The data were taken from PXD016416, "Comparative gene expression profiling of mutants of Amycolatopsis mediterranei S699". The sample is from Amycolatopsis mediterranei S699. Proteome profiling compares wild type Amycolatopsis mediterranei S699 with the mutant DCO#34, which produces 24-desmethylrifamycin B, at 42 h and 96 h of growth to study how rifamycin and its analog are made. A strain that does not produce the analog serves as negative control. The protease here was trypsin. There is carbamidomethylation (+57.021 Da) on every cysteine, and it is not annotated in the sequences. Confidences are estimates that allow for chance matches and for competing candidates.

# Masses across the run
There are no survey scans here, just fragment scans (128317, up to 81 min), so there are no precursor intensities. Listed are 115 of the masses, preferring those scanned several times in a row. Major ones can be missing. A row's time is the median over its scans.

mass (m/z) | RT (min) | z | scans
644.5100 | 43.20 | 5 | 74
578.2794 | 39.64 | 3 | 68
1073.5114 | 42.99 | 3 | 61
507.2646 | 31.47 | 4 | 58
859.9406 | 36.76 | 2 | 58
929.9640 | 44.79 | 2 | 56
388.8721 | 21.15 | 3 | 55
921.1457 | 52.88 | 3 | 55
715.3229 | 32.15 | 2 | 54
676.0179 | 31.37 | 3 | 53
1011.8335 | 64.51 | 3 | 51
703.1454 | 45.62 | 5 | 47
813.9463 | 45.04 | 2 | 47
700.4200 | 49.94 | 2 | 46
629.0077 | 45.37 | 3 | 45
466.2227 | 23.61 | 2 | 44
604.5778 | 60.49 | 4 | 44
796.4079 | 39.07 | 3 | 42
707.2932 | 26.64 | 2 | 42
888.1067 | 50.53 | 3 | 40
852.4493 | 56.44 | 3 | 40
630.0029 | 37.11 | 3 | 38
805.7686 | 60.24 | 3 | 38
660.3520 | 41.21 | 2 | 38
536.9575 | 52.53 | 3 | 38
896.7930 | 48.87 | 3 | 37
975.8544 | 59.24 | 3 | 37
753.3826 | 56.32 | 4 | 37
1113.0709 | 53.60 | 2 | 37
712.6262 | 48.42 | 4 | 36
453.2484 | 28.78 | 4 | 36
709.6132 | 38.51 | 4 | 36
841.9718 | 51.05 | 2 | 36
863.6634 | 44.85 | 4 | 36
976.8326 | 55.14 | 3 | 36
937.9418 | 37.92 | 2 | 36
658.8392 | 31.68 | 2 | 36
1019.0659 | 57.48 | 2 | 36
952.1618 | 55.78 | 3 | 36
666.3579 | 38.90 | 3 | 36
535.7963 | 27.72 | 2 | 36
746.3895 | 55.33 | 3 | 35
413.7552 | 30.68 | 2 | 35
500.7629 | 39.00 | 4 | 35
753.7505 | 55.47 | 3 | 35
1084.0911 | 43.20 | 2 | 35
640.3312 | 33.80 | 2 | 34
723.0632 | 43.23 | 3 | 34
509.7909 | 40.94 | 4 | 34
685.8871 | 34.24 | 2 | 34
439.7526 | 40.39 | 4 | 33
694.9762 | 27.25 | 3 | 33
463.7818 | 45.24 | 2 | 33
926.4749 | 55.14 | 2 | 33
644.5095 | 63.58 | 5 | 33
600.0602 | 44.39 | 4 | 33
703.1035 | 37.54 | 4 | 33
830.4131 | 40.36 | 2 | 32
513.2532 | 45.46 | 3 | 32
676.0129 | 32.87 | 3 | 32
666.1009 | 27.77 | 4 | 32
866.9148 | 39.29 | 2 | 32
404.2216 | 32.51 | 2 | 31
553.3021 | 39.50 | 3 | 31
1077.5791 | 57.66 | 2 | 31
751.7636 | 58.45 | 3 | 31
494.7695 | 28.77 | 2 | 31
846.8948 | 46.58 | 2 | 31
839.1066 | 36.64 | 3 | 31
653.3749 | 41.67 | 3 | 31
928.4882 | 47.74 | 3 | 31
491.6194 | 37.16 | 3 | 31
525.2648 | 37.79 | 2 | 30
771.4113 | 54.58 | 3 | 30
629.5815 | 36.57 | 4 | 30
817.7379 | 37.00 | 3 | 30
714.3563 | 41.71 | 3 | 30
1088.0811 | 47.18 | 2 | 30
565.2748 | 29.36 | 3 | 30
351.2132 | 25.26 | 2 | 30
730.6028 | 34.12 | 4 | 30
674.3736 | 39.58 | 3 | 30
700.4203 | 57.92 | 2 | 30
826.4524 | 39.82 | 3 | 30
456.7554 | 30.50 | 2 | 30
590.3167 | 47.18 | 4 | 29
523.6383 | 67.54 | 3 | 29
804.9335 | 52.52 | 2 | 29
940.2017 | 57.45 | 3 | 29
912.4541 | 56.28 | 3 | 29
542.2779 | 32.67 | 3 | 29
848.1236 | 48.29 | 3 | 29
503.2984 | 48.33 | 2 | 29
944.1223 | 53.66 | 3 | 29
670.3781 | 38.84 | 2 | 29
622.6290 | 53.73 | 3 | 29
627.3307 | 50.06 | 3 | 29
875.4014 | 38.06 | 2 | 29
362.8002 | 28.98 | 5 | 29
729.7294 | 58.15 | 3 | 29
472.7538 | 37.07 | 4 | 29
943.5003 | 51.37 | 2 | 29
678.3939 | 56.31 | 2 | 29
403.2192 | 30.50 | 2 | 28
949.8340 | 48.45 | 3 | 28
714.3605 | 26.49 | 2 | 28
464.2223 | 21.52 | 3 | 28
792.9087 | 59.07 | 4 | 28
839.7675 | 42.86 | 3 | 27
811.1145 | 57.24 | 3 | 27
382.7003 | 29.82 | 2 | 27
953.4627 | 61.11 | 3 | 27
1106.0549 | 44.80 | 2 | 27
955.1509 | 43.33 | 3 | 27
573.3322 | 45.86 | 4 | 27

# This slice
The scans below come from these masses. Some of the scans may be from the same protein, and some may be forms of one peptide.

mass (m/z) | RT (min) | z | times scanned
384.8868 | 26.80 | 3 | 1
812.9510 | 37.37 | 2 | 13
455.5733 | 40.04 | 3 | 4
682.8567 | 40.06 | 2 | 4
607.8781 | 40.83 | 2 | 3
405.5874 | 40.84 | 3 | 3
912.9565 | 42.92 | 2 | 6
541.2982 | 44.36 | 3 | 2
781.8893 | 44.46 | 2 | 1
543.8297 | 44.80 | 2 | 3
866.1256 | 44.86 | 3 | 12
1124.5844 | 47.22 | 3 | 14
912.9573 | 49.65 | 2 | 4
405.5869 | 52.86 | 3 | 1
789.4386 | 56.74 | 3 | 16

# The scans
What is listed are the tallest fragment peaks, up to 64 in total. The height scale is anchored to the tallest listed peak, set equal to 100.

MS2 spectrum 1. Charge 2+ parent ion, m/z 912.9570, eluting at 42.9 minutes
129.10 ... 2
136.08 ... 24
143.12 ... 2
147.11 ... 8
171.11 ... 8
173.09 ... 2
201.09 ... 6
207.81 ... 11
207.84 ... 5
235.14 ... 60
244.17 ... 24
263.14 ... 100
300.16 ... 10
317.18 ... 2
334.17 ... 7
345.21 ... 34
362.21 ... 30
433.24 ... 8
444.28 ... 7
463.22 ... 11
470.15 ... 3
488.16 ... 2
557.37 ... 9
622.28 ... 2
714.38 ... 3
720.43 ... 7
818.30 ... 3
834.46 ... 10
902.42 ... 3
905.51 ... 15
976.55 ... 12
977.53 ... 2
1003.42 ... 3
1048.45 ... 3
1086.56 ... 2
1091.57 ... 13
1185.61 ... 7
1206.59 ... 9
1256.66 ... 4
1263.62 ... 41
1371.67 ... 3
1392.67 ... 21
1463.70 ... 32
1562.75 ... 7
Assignments: y1 +K at 147.11; y2 +P at 244.17; y3 +T at 345.21; y4 +V at 444.28; y5 +L at 557.37; y6 +Y at 720.43; y7 +N at 834.46; y8 +A at 905.51; y9 +A at 976.55; y10 +D at 1091.57; y11 +D at 1206.59; y12 +G at 1263.62; y13 +E at 1392.67; y14 +A at 1463.70; y15 +V at 1562.75; b2 +VY at 263.14; b3 +V at 362.21; b4 +A at 433.24; y1-H2O at 129.10; a2 at 235.14; int. VA-CO at 143.12; int. VA at 171.11; int. AE-CO at 173.09; int. AE at 201.09; int. VAE at 300.16; int. YVA at 334.17; int. YVAE at 463.22; immonium Y at 136.08
Call: VYVAEGDDAANYLVTPK
Est. probability: 99%
Protein: Electron transfer flavoprotein alpha subunit (RAM_08405, A0A9R0NT91)

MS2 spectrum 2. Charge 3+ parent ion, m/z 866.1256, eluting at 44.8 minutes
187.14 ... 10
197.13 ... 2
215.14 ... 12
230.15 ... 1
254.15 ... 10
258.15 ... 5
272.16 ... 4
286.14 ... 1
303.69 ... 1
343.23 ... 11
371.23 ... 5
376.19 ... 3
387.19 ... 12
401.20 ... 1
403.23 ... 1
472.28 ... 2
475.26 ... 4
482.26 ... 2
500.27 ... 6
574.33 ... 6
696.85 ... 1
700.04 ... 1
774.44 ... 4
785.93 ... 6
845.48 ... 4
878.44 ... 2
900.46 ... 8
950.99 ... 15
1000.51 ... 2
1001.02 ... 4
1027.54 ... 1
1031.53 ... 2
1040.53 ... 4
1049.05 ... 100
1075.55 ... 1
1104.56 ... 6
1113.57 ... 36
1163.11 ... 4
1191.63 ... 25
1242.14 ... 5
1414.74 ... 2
Assignments: y4 at 376.19; y5 +V at 475.26; y6 +V at 574.33; y8 +SI at 774.44; y9 +A at 845.48; y14 at 1414.74; y15++ +R at 785.93; y18++ +GGD at 900.46; y19++ +T at 950.99; y20++ +V at 1000.51; y21++ +P at 1049.05; y22++ +E at 1113.57; y23++ +V at 1163.11; y24++ +G at 1191.63; y25++ +T at 1242.14; b2 +IT at 215.14; b3 +G at 272.16; b4 +V at 371.23; b5 +E at 500.27; y21-NH3++ at 1040.53; y22-H2O++ at 1104.56; b2-H2O at 197.13; b3-H2O at 254.15; b5-H2O at 482.26; a2 at 187.14; a4 at 343.23; a5 at 472.28; int. TGV at 258.15; int. TGVE at 387.19; int. EASI at 401.20; y20++ isotope at 1001.02
Call: ITGVEPVTGGDRPELTEASIVVSGGR
Est. probability: 99%
Protein: Electron transfer flavoprotein alpha subunit (RAM_08405, A0A9R0NT91)

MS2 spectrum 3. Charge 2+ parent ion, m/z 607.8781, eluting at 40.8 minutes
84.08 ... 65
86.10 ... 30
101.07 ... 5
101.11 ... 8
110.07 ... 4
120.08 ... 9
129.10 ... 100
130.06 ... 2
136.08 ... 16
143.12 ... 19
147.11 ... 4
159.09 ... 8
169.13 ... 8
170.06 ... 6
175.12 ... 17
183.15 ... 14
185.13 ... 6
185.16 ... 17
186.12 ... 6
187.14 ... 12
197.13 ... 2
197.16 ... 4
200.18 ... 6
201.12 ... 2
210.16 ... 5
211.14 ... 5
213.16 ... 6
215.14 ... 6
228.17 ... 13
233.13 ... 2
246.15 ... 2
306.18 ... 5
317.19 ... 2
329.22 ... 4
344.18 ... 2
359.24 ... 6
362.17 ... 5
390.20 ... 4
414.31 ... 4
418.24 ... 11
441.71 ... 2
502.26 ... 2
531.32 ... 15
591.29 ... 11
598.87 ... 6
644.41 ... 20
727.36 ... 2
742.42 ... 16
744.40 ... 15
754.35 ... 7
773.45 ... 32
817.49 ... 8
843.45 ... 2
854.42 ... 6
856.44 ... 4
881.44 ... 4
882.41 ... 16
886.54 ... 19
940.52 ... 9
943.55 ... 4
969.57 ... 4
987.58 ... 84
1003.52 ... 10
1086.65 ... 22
Assignments: y1 +R at 175.12; y2 +A at 246.15; y3 +A at 317.19; y4 +T at 418.24; y5 +L at 531.32; y6 +L at 644.41; y7 +E at 773.45; y8 +L at 886.54; y9 +T at 987.58; y10 +V at 1086.65; b2 +KV at 228.17; b3 +T at 329.22; y9-H2O at 969.57; b2-H2O at 210.16; b2-NH3 at 211.14; a1 at 101.11; a2 at 200.18; parent-H2O++ at 598.87; int. TLE at 344.18; immonium K-NH3 at 84.08; immonium L/I at 86.10
Call: KVTLELLTAAR
Est. probability: 99%
Protein: Electron transfer flavoprotein alpha subunit (RAM_08405, A0A9R0NT91)

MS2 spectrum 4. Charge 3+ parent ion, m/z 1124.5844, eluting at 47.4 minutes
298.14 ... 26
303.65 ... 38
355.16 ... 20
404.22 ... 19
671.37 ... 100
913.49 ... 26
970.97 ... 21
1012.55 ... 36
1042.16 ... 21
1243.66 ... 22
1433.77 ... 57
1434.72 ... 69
Assignments: y4 at 404.22; y7 +PAV at 671.37; y9 +EL at 913.49; y10 +V at 1012.55; b15 at 1433.77; int. AEP at 298.14; int. PAEG at 355.16
Call: GAPVVSIRPGAVEAEPAEGAAAEETVELPAVDAAK
Est. probability: 60%
Protein: Electron transfer flavoprotein alpha subunit (RAM_08405, A0A9R0NT91), if the peptide is right

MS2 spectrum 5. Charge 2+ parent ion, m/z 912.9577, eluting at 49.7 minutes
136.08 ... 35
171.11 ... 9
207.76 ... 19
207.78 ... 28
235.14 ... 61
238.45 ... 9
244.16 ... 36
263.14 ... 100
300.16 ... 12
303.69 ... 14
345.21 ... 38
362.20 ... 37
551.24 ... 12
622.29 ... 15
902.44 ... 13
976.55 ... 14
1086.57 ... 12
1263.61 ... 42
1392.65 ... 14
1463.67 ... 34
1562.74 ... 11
The same precursor as scan 1, but 7 min later. Recurring here: that scan's b3, y2, y3, y9, y12, y13, y14 and y15.
Assignments: y2 +PK at 244.16; y3 +T at 345.21; y9 at 976.55; y12 +GDD at 1263.61; y13 +E at 1392.65; y14 +A at 1463.67; y15 +V at 1562.74; b2 +VY at 263.14; b3 +V at 362.20; a2 at 235.14; int. VA at 171.11; int. VAE at 300.16; immonium Y at 136.08
Call: VYVAEGDDAANYLVTPK
Est. probability: 90%
Protein: Electron transfer flavoprotein alpha subunit (RAM_08405, A0A9R0NT91)

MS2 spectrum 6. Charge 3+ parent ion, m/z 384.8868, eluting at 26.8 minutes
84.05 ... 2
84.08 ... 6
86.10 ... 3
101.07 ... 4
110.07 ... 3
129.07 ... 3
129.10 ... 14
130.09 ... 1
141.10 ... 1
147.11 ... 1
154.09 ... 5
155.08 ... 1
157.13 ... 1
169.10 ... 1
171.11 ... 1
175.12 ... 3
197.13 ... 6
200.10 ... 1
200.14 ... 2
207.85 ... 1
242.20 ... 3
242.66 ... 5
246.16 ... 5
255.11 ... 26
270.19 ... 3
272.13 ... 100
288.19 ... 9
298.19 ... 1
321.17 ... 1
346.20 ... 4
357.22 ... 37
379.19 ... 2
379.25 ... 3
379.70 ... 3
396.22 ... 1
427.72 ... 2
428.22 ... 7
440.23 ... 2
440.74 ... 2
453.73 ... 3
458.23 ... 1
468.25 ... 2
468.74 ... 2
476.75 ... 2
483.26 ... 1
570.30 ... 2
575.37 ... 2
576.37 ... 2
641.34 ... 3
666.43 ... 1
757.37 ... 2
Assignments: y1 +K at 147.11; y4 +GAA at 346.20; y5 +H at 483.26; y6 +S at 570.30; y7 +A at 641.34; y7++ at 321.17; b2 +AK at 200.14; b10++ at 468.25; y1-H2O at 129.10; y1-NH3 at 130.09; y10-NH3++ at 468.74; immonium Q-NH3 at 84.05; immonium K-NH3 at 84.08; immonium L/I at 86.10; immonium Q at 101.07; immonium H at 110.07
Call: AKQALASHGAAK
Est. probability: 90%
Protein: Electron transfer flavoprotein alpha subunit (RAM_08405, A0A9R0NT91)

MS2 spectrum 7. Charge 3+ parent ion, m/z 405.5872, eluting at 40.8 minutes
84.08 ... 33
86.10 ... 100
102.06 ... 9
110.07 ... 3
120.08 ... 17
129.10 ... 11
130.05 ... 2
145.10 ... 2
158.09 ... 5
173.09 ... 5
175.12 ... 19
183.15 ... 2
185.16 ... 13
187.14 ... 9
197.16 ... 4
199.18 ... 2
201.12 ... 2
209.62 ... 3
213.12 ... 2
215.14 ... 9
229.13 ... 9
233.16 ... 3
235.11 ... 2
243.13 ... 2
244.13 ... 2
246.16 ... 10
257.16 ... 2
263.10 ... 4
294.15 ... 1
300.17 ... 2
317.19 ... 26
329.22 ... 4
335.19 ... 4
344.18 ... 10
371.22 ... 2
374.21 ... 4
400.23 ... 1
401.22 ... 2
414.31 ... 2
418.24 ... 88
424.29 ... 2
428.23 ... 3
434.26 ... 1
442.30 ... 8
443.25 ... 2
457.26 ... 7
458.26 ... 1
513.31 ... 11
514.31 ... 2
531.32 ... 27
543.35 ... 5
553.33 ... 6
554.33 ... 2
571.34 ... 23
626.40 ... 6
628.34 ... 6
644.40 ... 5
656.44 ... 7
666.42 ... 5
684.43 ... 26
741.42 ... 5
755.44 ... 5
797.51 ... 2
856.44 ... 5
The same neutral mass as scan 3, in a different charge state and at about the same time. Recurring here: scan 3's b3, y1, y2, y3, y4, y5 and y6.
Assignments: y1 +R at 175.12; y2 +A at 246.16; y3 +A at 317.19; y4 +T at 418.24; y4++ at 209.62; y5 +L at 531.32; y6 +L at 644.40; b3 +KVT at 329.22; b4 +L at 442.30; b5 +E at 571.34; b6 +L at 684.43; b7 +L at 797.51; y1-NH3 at 158.09; y2-NH3 at 229.13; y3-NH3 at 300.17; y4-H2O at 400.23; y4-NH3 at 401.22; y5-H2O at 513.31; y5-H2O++ at 257.16; y6-H2O at 626.40; y7-H2O at 755.44; b4-H2O at 424.29; b5-H2O at 553.33; b6-H2O at 666.42; a4 at 414.31; a5 at 543.35; int. TA-CO at 145.10; int. TA at 173.09; int. TL-CO at 187.14; int. VT at 201.12; int. TL at 215.14; int. LE at 243.13; int. TAA at 244.13; int. TLE at 344.18; int. VTLE at 443.25; int. TLEL at 457.26; immonium K-NH3 at 84.08; immonium L/I at 86.10; immonium E at 102.06
Call: KVTLELLTAAR
Est. probability: 99%
Protein: Electron transfer flavoprotein alpha subunit (RAM_08405, A0A9R0NT91)
Probable second peptide in the scan: VLFDLGHVTSK (3+), giving y3 at 335.19; y4 at 434.26; y6 at 628.34; y7 at 741.42; y8 at 856.44

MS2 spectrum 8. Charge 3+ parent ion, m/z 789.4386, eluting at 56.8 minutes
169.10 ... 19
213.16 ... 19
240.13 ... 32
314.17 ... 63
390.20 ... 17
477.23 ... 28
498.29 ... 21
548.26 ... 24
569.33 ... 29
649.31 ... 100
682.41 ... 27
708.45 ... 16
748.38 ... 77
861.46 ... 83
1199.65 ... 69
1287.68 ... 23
Assignments: y4 at 390.20; y5 +S at 477.23; y6 +A at 548.26; y7 +T at 649.31; y8 +V at 748.38; y9 +L at 861.46; y13 at 1199.65; b3 +VDV at 314.17; b5 +LA at 498.29; b6 +A at 569.33; b7 +L at 682.41; int. PA at 169.10; int. VL at 213.16; int. PAA at 240.13
Call: VDVLAALAQQASPAAVLVTASGEGK
Est. probability: 90%
Protein: Electron transfer flavoprotein alpha subunit (RAM_08405, A0A9R0NT91)

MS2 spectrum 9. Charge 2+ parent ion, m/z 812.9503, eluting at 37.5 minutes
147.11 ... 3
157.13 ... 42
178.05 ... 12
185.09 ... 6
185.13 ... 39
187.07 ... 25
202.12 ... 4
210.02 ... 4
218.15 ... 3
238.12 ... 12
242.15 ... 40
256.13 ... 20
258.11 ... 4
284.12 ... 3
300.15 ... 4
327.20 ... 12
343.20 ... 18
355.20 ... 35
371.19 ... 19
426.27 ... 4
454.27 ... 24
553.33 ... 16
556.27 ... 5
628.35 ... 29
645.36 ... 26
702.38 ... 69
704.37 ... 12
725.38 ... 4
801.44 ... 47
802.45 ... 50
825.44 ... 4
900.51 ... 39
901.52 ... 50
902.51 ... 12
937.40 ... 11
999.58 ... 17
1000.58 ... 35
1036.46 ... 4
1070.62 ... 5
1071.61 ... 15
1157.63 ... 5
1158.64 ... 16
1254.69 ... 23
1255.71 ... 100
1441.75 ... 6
Assignments: y1 +K at 147.11; y2 +A at 218.15; y7 at 645.36; y8 +G at 702.38; y9 +V at 801.44; y10 +V at 900.51; y11 +V at 999.58; y12 +A at 1070.62; y14 +PS at 1254.69; b2 +AL at 185.13; b3 +G at 242.15; b4 +E at 371.19; b8 at 725.38; a2 at 157.13; a4 at 343.20; int. PS at 185.09; int. GE at 187.07; int. PSA-H2O at 238.12; int. PSA at 256.13; int. GEP at 284.12; int. LGE at 300.15; int. PSAV at 355.20; int. PSAVV at 454.27; int. PSAVVV at 553.33
Call: ALGEPSAVVVGPTGTAAK
Est. probability: 99%
Protein: Electron transfer flavoprotein alpha subunit (RAM_08405, A0A9R0NT91)

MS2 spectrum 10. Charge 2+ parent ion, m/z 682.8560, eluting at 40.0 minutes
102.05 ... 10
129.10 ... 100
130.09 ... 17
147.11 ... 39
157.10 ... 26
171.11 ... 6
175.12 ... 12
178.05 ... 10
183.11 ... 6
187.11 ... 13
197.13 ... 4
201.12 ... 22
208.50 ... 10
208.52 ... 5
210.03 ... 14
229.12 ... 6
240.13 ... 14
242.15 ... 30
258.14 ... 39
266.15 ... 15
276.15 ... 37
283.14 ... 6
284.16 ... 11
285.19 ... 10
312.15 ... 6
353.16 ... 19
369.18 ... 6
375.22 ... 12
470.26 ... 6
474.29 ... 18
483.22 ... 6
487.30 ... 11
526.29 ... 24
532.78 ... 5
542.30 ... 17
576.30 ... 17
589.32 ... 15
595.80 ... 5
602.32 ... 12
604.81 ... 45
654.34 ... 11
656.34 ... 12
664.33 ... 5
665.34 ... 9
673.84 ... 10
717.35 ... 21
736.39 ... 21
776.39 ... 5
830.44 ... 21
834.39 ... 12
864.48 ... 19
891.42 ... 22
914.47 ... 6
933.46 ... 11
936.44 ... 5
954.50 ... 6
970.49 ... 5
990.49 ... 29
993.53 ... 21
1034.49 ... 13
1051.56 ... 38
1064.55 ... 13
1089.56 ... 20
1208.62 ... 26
Assignments: y1 +K at 147.11; y2 +E at 276.15; y3 +V at 375.22; y4 +V at 474.29; y5 +D at 589.32; y6 +F at 736.39; y7 +K at 864.48; y8 +E at 993.53; y9 +A at 1064.55; y9++ at 532.78; y10++ +S at 576.30; y11 +G at 1208.62; y11++ at 604.81; y12++ +V at 654.34; b2 +GV at 157.10; b8 at 776.39; b9 +D at 891.42; b10 +V at 990.49; b11 +V at 1089.56; y1-NH3 at 130.09; y2-H2O at 258.14; y11-H2O++ at 595.80; b4-H2O at 283.14; b6-H2O at 483.22; a2 at 129.10; parent-H2O++ at 673.84; int. VE-CO at 201.12; int. VE at 229.12; immonium E at 102.05
Call: GVGSAEKFDVVEK
Est. probability: 99%
Protein: Electron transfer flavoprotein alpha subunit (RAM_08405, A0A9R0NT91)

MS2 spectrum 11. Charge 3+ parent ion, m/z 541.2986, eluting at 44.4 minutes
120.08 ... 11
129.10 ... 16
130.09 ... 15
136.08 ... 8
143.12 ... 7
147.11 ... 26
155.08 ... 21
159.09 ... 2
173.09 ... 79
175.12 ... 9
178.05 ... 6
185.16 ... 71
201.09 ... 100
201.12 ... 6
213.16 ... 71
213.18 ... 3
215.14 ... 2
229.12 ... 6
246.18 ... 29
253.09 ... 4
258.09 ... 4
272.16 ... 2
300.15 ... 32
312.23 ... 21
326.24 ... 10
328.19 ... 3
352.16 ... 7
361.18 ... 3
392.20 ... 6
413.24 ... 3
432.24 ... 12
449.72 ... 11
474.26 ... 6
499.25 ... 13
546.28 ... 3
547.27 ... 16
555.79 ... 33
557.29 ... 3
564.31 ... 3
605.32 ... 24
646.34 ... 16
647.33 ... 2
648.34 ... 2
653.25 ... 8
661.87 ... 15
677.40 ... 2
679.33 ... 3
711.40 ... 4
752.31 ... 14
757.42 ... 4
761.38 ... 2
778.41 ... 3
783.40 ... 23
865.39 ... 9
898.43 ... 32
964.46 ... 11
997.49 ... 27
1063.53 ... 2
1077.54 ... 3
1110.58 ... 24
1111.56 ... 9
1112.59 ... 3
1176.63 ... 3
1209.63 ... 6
Assignments: y1 +K at 147.11; y2 +V at 246.18; y4 +GE at 432.24; y5 +D at 547.27; y6 +V at 646.34; y7 +H at 783.40; y7++ at 392.20; y8 +D at 898.43; y8++ at 449.72; y9 +V at 997.49; y9++ at 499.25; y10 +L at 1110.58; y10++ at 555.79; y11++ +V at 605.32; y12++ +L at 661.87; y13++ +V at 711.40; b2 +AE at 201.09; b3 +V at 300.15; b4 +L at 413.24; y1-H2O at 129.10; y1-NH3 at 130.09; a2 at 173.09; a3 at 272.16; int. VL-CO at 185.16; int. EV-CO at 201.12; int. VL at 213.16; int. EV at 229.12; int. DH at 253.09; int. VLV at 312.23; int. LVL at 326.24; int. LVD at 328.19; int. VDH at 352.16
Call: AEVLVLVDHVDGEVK
Est. probability: 99%
Protein: Electron transfer flavoprotein alpha subunit (RAM_08405, A0A9R0NT91)

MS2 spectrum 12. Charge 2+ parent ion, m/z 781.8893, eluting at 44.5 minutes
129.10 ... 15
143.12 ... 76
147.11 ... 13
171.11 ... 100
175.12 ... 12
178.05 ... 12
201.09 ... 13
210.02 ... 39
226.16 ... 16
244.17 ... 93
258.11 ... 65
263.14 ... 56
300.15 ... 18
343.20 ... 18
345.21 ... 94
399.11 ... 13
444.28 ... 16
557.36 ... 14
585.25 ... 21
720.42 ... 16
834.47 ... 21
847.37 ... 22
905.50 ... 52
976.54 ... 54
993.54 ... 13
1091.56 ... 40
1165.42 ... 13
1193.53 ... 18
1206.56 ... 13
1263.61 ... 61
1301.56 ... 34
Relative to scan 1, this peptide measures about 262.14 Da lighter. The peaks in common include scan 1's y4, y5, y6, y7, y8, y9, y10 and y12. Moved by the same mass: scan 1's b4 to 171.11 (b2 here).
Assignments: y1 +K at 147.11; y2 +P at 244.17; y3 +T at 345.21; y4 +V at 444.28; y5 +L at 557.36; y6 +Y at 720.42; y7 +N at 834.47; y8 +A at 905.50; y9 +A at 976.54; y10 +D at 1091.56; y12 +GD at 1263.61; b2 +VA at 171.11; b3 +E at 300.15; y1-H2O at 129.10; y2-H2O at 226.16; a2 at 143.12; int. AE at 201.09; int. AEG at 258.11
Call: VAEGDDAANYLVTPK
Est. probability: 99%
Protein: Electron transfer flavoprotein alpha subunit (RAM_08405, A0A9R0NT91)

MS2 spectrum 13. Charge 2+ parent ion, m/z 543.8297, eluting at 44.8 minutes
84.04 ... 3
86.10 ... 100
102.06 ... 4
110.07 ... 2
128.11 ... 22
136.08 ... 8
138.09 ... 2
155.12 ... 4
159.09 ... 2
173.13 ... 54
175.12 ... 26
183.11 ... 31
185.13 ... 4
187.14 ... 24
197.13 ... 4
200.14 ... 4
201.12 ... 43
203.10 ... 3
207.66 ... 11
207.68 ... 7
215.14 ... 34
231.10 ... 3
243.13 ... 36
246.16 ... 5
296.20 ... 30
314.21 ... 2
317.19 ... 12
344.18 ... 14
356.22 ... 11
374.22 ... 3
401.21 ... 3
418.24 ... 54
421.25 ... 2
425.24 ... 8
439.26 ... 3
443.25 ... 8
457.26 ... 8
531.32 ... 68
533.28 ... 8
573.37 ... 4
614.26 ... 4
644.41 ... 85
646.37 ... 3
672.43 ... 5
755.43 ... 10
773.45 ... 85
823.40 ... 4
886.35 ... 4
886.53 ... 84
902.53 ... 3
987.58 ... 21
Compared with scan 7, this peptide measures about 128.09 Da lighter. The peaks in common include that scan's y1, y2, y3, y4, y5 and y6. Shifted by that mass: that scan's b3 to 201.12 (b2 here), b5 to 443.25 (b4 here).
Assignments: y1 +R at 175.12; y2 +A at 246.16; y3 +A at 317.19; y4 +T at 418.24; y5 +L at 531.32; y6 +L at 644.41; y7 +E at 773.45; y8 +L at 886.53; y9 +T at 987.58; b2 +VT at 201.12; b4 +LE at 443.25; y4-NH3 at 401.21; y7-H2O at 755.43; b2-H2O at 183.11; b3-H2O at 296.20; b4-H2O at 425.24; a2 at 173.13; int. TL-CO at 187.14; int. TL-H2O at 197.13; int. TL at 215.14; int. LE at 243.13; int. TLE at 344.18; int. LEL at 356.22; int. TLEL at 457.26; immonium E-H2O at 84.04; immonium L/I at 86.10; immonium E at 102.06
Call: VTLELLTAAR
Est. probability: 99%
Protein: Electron transfer flavoprotein alpha subunit (RAM_08405, A0A9R0NT91)

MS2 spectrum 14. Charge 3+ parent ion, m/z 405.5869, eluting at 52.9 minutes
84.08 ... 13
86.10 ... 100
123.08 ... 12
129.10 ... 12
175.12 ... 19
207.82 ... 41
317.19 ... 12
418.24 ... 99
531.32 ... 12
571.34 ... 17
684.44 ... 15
Same precursor as scan 7, but 12 min later. Shared peaks include that scan's b5, y1, y3, y4 and y5.
Assignments: y1 +R at 175.12; y3 +AA at 317.19; y4 +T at 418.24; y5 +L at 531.32; b5 at 571.34; immonium K-NH3 at 84.08; immonium L/I at 86.10
Call: KVTLELLTAAR
Est. probability: 99%
Protein: Electron transfer flavoprotein alpha subunit (RAM_08405, A0A9R0NT91)

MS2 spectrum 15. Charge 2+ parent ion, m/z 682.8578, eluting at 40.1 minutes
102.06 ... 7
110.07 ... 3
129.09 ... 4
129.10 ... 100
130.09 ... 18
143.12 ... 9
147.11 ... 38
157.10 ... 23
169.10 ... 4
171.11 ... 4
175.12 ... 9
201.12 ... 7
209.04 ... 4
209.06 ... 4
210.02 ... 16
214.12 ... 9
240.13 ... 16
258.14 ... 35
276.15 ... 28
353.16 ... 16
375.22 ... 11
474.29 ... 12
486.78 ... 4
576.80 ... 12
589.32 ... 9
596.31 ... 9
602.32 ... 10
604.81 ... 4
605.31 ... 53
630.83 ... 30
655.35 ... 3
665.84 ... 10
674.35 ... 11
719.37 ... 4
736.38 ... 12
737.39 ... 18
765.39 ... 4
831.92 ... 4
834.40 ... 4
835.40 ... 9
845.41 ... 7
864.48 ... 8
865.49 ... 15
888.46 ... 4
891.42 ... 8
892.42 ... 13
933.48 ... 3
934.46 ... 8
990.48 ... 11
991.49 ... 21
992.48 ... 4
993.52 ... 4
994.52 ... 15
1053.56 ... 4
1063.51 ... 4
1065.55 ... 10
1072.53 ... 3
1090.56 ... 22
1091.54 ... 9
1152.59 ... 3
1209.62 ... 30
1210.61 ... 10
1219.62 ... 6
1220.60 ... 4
Same precursor as scan 10 and at about the same time. Recurring here: scan 10's y2, y3, y4, y5, y6, y7, y8 and y11++.
Assignments: y1 +K at 147.11; y2 +E at 276.15; y3 +V at 375.22; y4 +V at 474.29; y5 +D at 589.32; y6 +F at 736.38; y7 +K at 864.48; y8 +E at 993.52; y11++ +GSA at 604.81; b2 +GV at 157.10; b3 +G at 214.12; b9 at 891.42; b10 +V at 990.48; y1-NH3 at 130.09; y2-H2O at 258.14; y6-NH3 at 719.37; b11-NH3 at 1072.53; a2 at 129.10; parent-NH3++ at 674.35; immonium E at 102.06
Call: GVGSAEKFDVVEK
Est. probability: 99%
Protein: Electron transfer flavoprotein alpha subunit (RAM_08405, A0A9R0NT91)

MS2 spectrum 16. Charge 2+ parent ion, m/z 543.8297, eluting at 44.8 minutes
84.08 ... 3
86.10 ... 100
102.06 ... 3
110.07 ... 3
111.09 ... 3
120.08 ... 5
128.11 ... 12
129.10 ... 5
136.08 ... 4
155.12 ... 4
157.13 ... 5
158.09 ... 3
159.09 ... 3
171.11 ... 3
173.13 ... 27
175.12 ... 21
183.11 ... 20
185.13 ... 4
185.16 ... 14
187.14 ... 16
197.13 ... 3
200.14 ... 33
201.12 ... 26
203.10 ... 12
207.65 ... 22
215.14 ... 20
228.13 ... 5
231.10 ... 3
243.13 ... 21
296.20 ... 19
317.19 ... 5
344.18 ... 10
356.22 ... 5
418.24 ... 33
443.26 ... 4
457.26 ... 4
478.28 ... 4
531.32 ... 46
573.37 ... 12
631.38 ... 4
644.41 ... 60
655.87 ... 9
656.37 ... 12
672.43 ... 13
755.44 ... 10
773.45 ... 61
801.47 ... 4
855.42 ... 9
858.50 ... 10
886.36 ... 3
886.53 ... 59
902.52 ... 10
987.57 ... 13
Same precursor as scan 13 and at about the same time. Recurring here: scan 13's y1, y3, y4, y5, y6, y7, y8 and y9.
Assignments: y1 +R at 175.12; y3 +AA at 317.19; y4 +T at 418.24; y5 +L at 531.32; y6 +L at 644.41; y7 +E at 773.45; y8 +L at 886.53; y9 +T at 987.57; b2 +VT at 201.12; y1-NH3 at 158.09; y7-H2O at 755.44; b2-H2O at 183.11; b3-H2O at 296.20; a2 at 173.13; int. TL-CO at 187.14; int. TL-H2O at 197.13; int. TL at 215.14; int. LE at 243.13; int. TLE at 344.18; int. LEL at 356.22; int. TLEL at 457.26; immonium L/I at 86.10; immonium E at 102.06
Call: VTLELLTAAR
Est. probability: 99%
Protein: Electron transfer flavoprotein alpha subunit (RAM_08405, A0A9R0NT91)

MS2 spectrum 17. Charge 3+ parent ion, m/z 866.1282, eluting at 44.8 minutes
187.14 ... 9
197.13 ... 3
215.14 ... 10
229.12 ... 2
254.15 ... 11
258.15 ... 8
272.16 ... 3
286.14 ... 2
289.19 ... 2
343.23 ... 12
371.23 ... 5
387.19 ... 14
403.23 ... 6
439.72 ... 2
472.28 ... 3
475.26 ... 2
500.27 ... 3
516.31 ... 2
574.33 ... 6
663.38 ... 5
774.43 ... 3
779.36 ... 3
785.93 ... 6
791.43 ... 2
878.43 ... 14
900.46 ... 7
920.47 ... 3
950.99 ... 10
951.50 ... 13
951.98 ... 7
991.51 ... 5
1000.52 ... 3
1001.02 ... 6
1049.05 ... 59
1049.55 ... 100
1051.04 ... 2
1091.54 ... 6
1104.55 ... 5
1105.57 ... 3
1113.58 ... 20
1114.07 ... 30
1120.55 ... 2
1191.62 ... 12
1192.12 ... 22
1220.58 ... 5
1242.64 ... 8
The same precursor as scan 2 and at about the same time. The peaks in common include that scan's y6, y15++, y18++, y19++, y20++, y21++, y22++ and y24++.
Assignments: y5 at 475.26; y6 +V at 574.33; y15++ at 785.93; y18++ +GGD at 900.46; y19++ +T at 950.99; y20++ +V at 1000.52; y21++ +P at 1049.05; y22++ +E at 1113.58; y24++ +GV at 1191.62; b2 +IT at 215.14; b3 +G at 272.16; b4 +V at 371.23; b5 +E at 500.27; y20-H2O++ at 991.51; y22-H2O++ at 1104.55; b2-H2O at 197.13; b3-H2O at 254.15; a2 at 187.14; a4 at 343.23; a5 at 472.28; int. TGV at 258.15; int. GVE at 286.14; int. TGVE at 387.19; y19++ isotope at 951.50; y20++ isotope at 1001.02; y21++ isotope at 1049.55; y22++ isotope at 1114.07; y24++ isotope at 1192.12
Call: ITGVEPVTGGDRPELTEASIVVSGGR
Est. probability: 90%
Protein: Electron transfer flavoprotein alpha subunit (RAM_08405, A0A9R0NT91)

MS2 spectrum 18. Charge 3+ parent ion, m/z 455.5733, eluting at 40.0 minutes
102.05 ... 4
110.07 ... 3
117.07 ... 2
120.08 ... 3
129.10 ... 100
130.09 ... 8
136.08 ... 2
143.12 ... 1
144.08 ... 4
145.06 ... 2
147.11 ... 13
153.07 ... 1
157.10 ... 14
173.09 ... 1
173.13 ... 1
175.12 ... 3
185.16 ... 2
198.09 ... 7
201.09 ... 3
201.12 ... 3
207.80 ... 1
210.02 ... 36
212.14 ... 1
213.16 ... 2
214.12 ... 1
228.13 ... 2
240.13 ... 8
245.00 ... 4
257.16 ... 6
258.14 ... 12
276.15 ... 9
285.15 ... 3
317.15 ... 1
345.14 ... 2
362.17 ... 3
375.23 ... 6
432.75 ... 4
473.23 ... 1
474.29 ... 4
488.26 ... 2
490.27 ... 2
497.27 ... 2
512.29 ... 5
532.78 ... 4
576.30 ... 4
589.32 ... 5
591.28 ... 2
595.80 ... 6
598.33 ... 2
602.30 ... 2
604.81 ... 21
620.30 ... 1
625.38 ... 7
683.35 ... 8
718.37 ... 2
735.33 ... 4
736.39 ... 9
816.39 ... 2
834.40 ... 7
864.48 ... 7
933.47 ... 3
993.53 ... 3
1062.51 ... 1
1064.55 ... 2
The same neutral mass as scan 10, in a different charge state and at about the same time. The peaks in common include that scan's y5, y6, y7, y8, y9, y9++, y10++ and y11++.
Assignments: y1 +K at 147.11; y2 +E at 276.15; y3 +V at 375.23; y4 +V at 474.29; y5 +D at 589.32; y6 +F at 736.39; y7 +K at 864.48; y8 +E at 993.53; y8++ at 497.27; y9 +A at 1064.55; y9++ at 532.78; y10++ +S at 576.30; y11++ +G at 604.81; b2 +GV at 157.10; b3 +G at 214.12; y1-NH3 at 130.09; y2-H2O at 258.14; y6-H2O at 718.37; y8-H2O++ at 488.26; y11-H2O++ at 595.80; a2 at 129.10; int. GS-CO at 117.07; int. GS at 145.06; int. AE-CO at 173.09; int. AE at 201.09; int. GSAE at 345.14; int. FDV at 362.17; int. KFDV at 490.27; immonium E at 102.05; immonium F at 120.08
Call: GVGSAEKFDVVEK
Est. probability: 99%
Protein: Electron transfer flavoprotein alpha subunit (RAM_08405, A0A9R0NT91)

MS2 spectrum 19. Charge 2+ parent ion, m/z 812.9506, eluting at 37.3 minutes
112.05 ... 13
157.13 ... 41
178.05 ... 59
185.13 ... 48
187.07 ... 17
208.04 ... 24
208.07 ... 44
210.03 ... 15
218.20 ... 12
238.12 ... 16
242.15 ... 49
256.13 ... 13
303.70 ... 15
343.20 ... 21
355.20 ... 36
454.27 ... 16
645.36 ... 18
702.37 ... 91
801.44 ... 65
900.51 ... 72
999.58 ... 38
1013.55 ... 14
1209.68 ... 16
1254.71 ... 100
The same precursor as scan 9 and at about the same time. Shared peaks include that scan's b2, b3, y7, y8, y9, y10, y11 and y14.
Assignments: y7 at 645.36; y8 +G at 702.37; y9 +V at 801.44; y10 +V at 900.51; y11 +V at 999.58; y14 +PSA at 1254.71; b2 +AL at 185.13; b3 +G at 242.15; a2 at 157.13; int. GE at 187.07; int. PSA-H2O at 238.12; int. PSA at 256.13; int. PSAV at 355.20; int. PSAVV at 454.27
Call: ALGEPSAVVVGPTGTAAK
Est. probability: 90%
Protein: Electron transfer flavoprotein alpha subunit (RAM_08405, A0A9R0NT91)

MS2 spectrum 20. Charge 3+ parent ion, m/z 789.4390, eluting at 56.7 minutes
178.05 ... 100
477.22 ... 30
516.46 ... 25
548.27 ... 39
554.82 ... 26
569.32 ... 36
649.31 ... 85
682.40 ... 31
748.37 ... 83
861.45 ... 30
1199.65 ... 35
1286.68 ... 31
Same precursor as scan 8 and at about the same time. The peaks in common include scan 8's b6, b7, y5, y7, y8 and y13.
Assignments: y5 at 477.22; y7 +TA at 649.31; y8 +V at 748.37; y13 at 1199.65; y14 +S at 1286.68; b6 at 569.32; b7 +L at 682.40
Call: VDVLAALAQQASPAAVLVTASGEGK
Est. probability: 90%
Protein: Electron transfer flavoprotein alpha subunit (RAM_08405, A0A9R0NT91)

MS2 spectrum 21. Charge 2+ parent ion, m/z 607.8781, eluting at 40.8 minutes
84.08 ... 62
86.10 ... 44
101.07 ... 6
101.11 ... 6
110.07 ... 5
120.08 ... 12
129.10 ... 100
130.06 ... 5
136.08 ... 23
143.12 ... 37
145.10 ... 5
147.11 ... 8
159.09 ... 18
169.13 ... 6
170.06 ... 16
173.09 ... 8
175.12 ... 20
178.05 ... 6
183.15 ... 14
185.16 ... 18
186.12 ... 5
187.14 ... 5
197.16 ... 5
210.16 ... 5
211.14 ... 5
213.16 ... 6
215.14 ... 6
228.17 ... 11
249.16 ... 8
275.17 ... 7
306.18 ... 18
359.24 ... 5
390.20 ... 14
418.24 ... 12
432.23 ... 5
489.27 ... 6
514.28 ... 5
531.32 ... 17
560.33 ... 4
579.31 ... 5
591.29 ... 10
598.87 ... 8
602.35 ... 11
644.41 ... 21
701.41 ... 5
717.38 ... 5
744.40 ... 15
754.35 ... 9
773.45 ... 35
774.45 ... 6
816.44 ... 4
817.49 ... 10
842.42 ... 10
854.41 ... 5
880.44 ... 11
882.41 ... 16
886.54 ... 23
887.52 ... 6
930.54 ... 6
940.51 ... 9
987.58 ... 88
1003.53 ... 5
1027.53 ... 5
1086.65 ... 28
The same precursor as scan 3 and at about the same time. The peaks in common include that scan's y1, y4, y5, y6, y7, y8, y9 and y10.
Assignments: y1 +R at 175.12; y4 +TAA at 418.24; y5 +L at 531.32; y6 +L at 644.41; y7 +E at 773.45; y8 +L at 886.54; y9 +T at 987.58; y10 +V at 1086.65; b2 +KV at 228.17; b2-H2O at 210.16; b2-NH3 at 211.14; a1 at 101.11; parent-H2O++ at 598.87; immonium K-NH3 at 84.08; immonium L/I at 86.10
Call: KVTLELLTAAR
Est. probability: 99%
Protein: Electron transfer flavoprotein alpha subunit (RAM_08405, A0A9R0NT91)
Probable second peptide in the scan: WPNDVLVDGAK (2+), giving y1 at 147.11; y3 at 275.17; y4 at 390.20; y5 at 489.27; y6 at 602.35

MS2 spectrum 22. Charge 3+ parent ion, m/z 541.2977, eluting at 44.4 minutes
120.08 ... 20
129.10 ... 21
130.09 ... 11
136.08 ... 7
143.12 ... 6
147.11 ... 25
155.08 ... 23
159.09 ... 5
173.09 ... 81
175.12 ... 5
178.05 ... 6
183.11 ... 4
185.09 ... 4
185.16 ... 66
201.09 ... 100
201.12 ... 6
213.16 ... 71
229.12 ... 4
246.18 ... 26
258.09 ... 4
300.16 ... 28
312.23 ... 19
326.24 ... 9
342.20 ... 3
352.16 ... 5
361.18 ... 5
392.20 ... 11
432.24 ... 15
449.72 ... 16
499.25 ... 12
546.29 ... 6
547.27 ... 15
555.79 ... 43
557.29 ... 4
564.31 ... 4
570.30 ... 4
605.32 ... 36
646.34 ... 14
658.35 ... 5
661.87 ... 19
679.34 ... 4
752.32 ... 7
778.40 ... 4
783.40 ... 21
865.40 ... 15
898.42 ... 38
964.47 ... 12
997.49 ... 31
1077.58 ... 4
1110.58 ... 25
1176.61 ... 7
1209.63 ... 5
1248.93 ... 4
Same precursor as scan 11 and at about the same time. Shared peaks include scan 11's y8, y8++, y9, y9++, y10, y10++, y11++ and y12++.
Assignments: y1 +K at 147.11; y2 +V at 246.18; y4 +GE at 432.24; y5 +D at 547.27; y6 +V at 646.34; y7 +H at 783.40; y7++ at 392.20; y8 +D at 898.42; y8++ at 449.72; y9 +V at 997.49; y9++ at 499.25; y10 +L at 1110.58; y10++ at 555.79; y11++ +V at 605.32; y12++ +L at 661.87; b2 +AE at 201.09; b3 +V at 300.16; y1-H2O at 129.10; y1-NH3 at 130.09; a2 at 173.09; int. VL-CO at 185.16; int. EV-CO at 201.12; int. VL at 213.16; int. EV at 229.12; int. VLV at 312.23; int. LVL at 326.24; int. EVL at 342.20; int. VDH at 352.16
Call: AEVLVLVDHVDGEVK
Est. probability: 99%
Protein: Electron transfer flavoprotein alpha subunit (RAM_08405, A0A9R0NT91)

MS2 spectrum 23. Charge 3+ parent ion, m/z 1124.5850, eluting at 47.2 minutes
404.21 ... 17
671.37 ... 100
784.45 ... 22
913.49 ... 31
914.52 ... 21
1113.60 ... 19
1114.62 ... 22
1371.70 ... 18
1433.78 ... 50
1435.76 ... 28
Assignments: y4 at 404.21; y7 +PAV at 671.37; y8 +L at 784.45; y9 +E at 913.49; y11 +TV at 1113.60; y13 +EE at 1371.70; b15 at 1433.78; y11 isotope at 1114.62
Call: GAPVVSIRPGAVEAEPAEGAAAEETVELPAVDAAK
Est. probability: 60%
Protein: Electron transfer flavoprotein alpha subunit (RAM_08405, A0A9R0NT91), if the peptide is right

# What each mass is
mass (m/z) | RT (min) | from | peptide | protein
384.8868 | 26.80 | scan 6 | AKQALASHGAAK | Electron transfer flavoprotein alpha subunit (A0A9R0NT91)
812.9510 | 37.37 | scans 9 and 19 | ALGEPSAVVVGPTGTAAK | Electron transfer flavoprotein alpha subunit (A0A9R0NT91)
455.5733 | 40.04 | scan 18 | GVGSAEKFDVVEK | Electron transfer flavoprotein alpha subunit (A0A9R0NT91)
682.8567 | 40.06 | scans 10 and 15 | GVGSAEKFDVVEK | Electron transfer flavoprotein alpha subunit (A0A9R0NT91)
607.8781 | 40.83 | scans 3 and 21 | KVTLELLTAAR | Electron transfer flavoprotein alpha subunit (A0A9R0NT91)
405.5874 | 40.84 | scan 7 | KVTLELLTAAR | Electron transfer flavoprotein alpha subunit (A0A9R0NT91)
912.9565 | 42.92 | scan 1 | VYVAEGDDAANYLVTPK | Electron transfer flavoprotein alpha subunit (A0A9R0NT91)
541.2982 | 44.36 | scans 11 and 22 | AEVLVLVDHVDGEVK | Electron transfer flavoprotein alpha subunit (A0A9R0NT91)
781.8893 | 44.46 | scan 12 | VAEGDDAANYLVTPK | Electron transfer flavoprotein alpha subunit (A0A9R0NT91)
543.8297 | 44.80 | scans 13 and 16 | VTLELLTAAR | Electron transfer flavoprotein alpha subunit (A0A9R0NT91)
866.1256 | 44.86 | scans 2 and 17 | ITGVEPVTGGDRPELTEASIVVSGGR | Electron transfer flavoprotein alpha subunit (A0A9R0NT91)
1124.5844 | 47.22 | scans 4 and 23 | GAPVVSIRPGAVEAEPAEGAAAEETVELPAVDAAK (uncertain) | Electron transfer flavoprotein alpha subunit (A0A9R0NT91), if the peptide is right
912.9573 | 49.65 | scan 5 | VYVAEGDDAANYLVTPK | Electron transfer flavoprotein alpha subunit (A0A9R0NT91)
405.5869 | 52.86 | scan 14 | KVTLELLTAAR | Electron transfer flavoprotein alpha subunit (A0A9R0NT91)
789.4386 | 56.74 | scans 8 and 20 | VDVLAALAQQASPAAVLVTASGEGK | Electron transfer flavoprotein alpha subunit (A0A9R0NT91)

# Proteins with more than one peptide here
- Scans 1, 2, 3, 5, 6, 7, 8, 9, 10, 11, 12, 13, 14, 15, 16, 17, 18, 19, 20, 21 and 22: 10 peptides of Electron transfer flavoprotein alpha subunit (RAM_08405, A0A9R0NT91). These scans cover residues 2-99 and 182-220 of its 319 residues. Scans 4 and 23 may belong here too.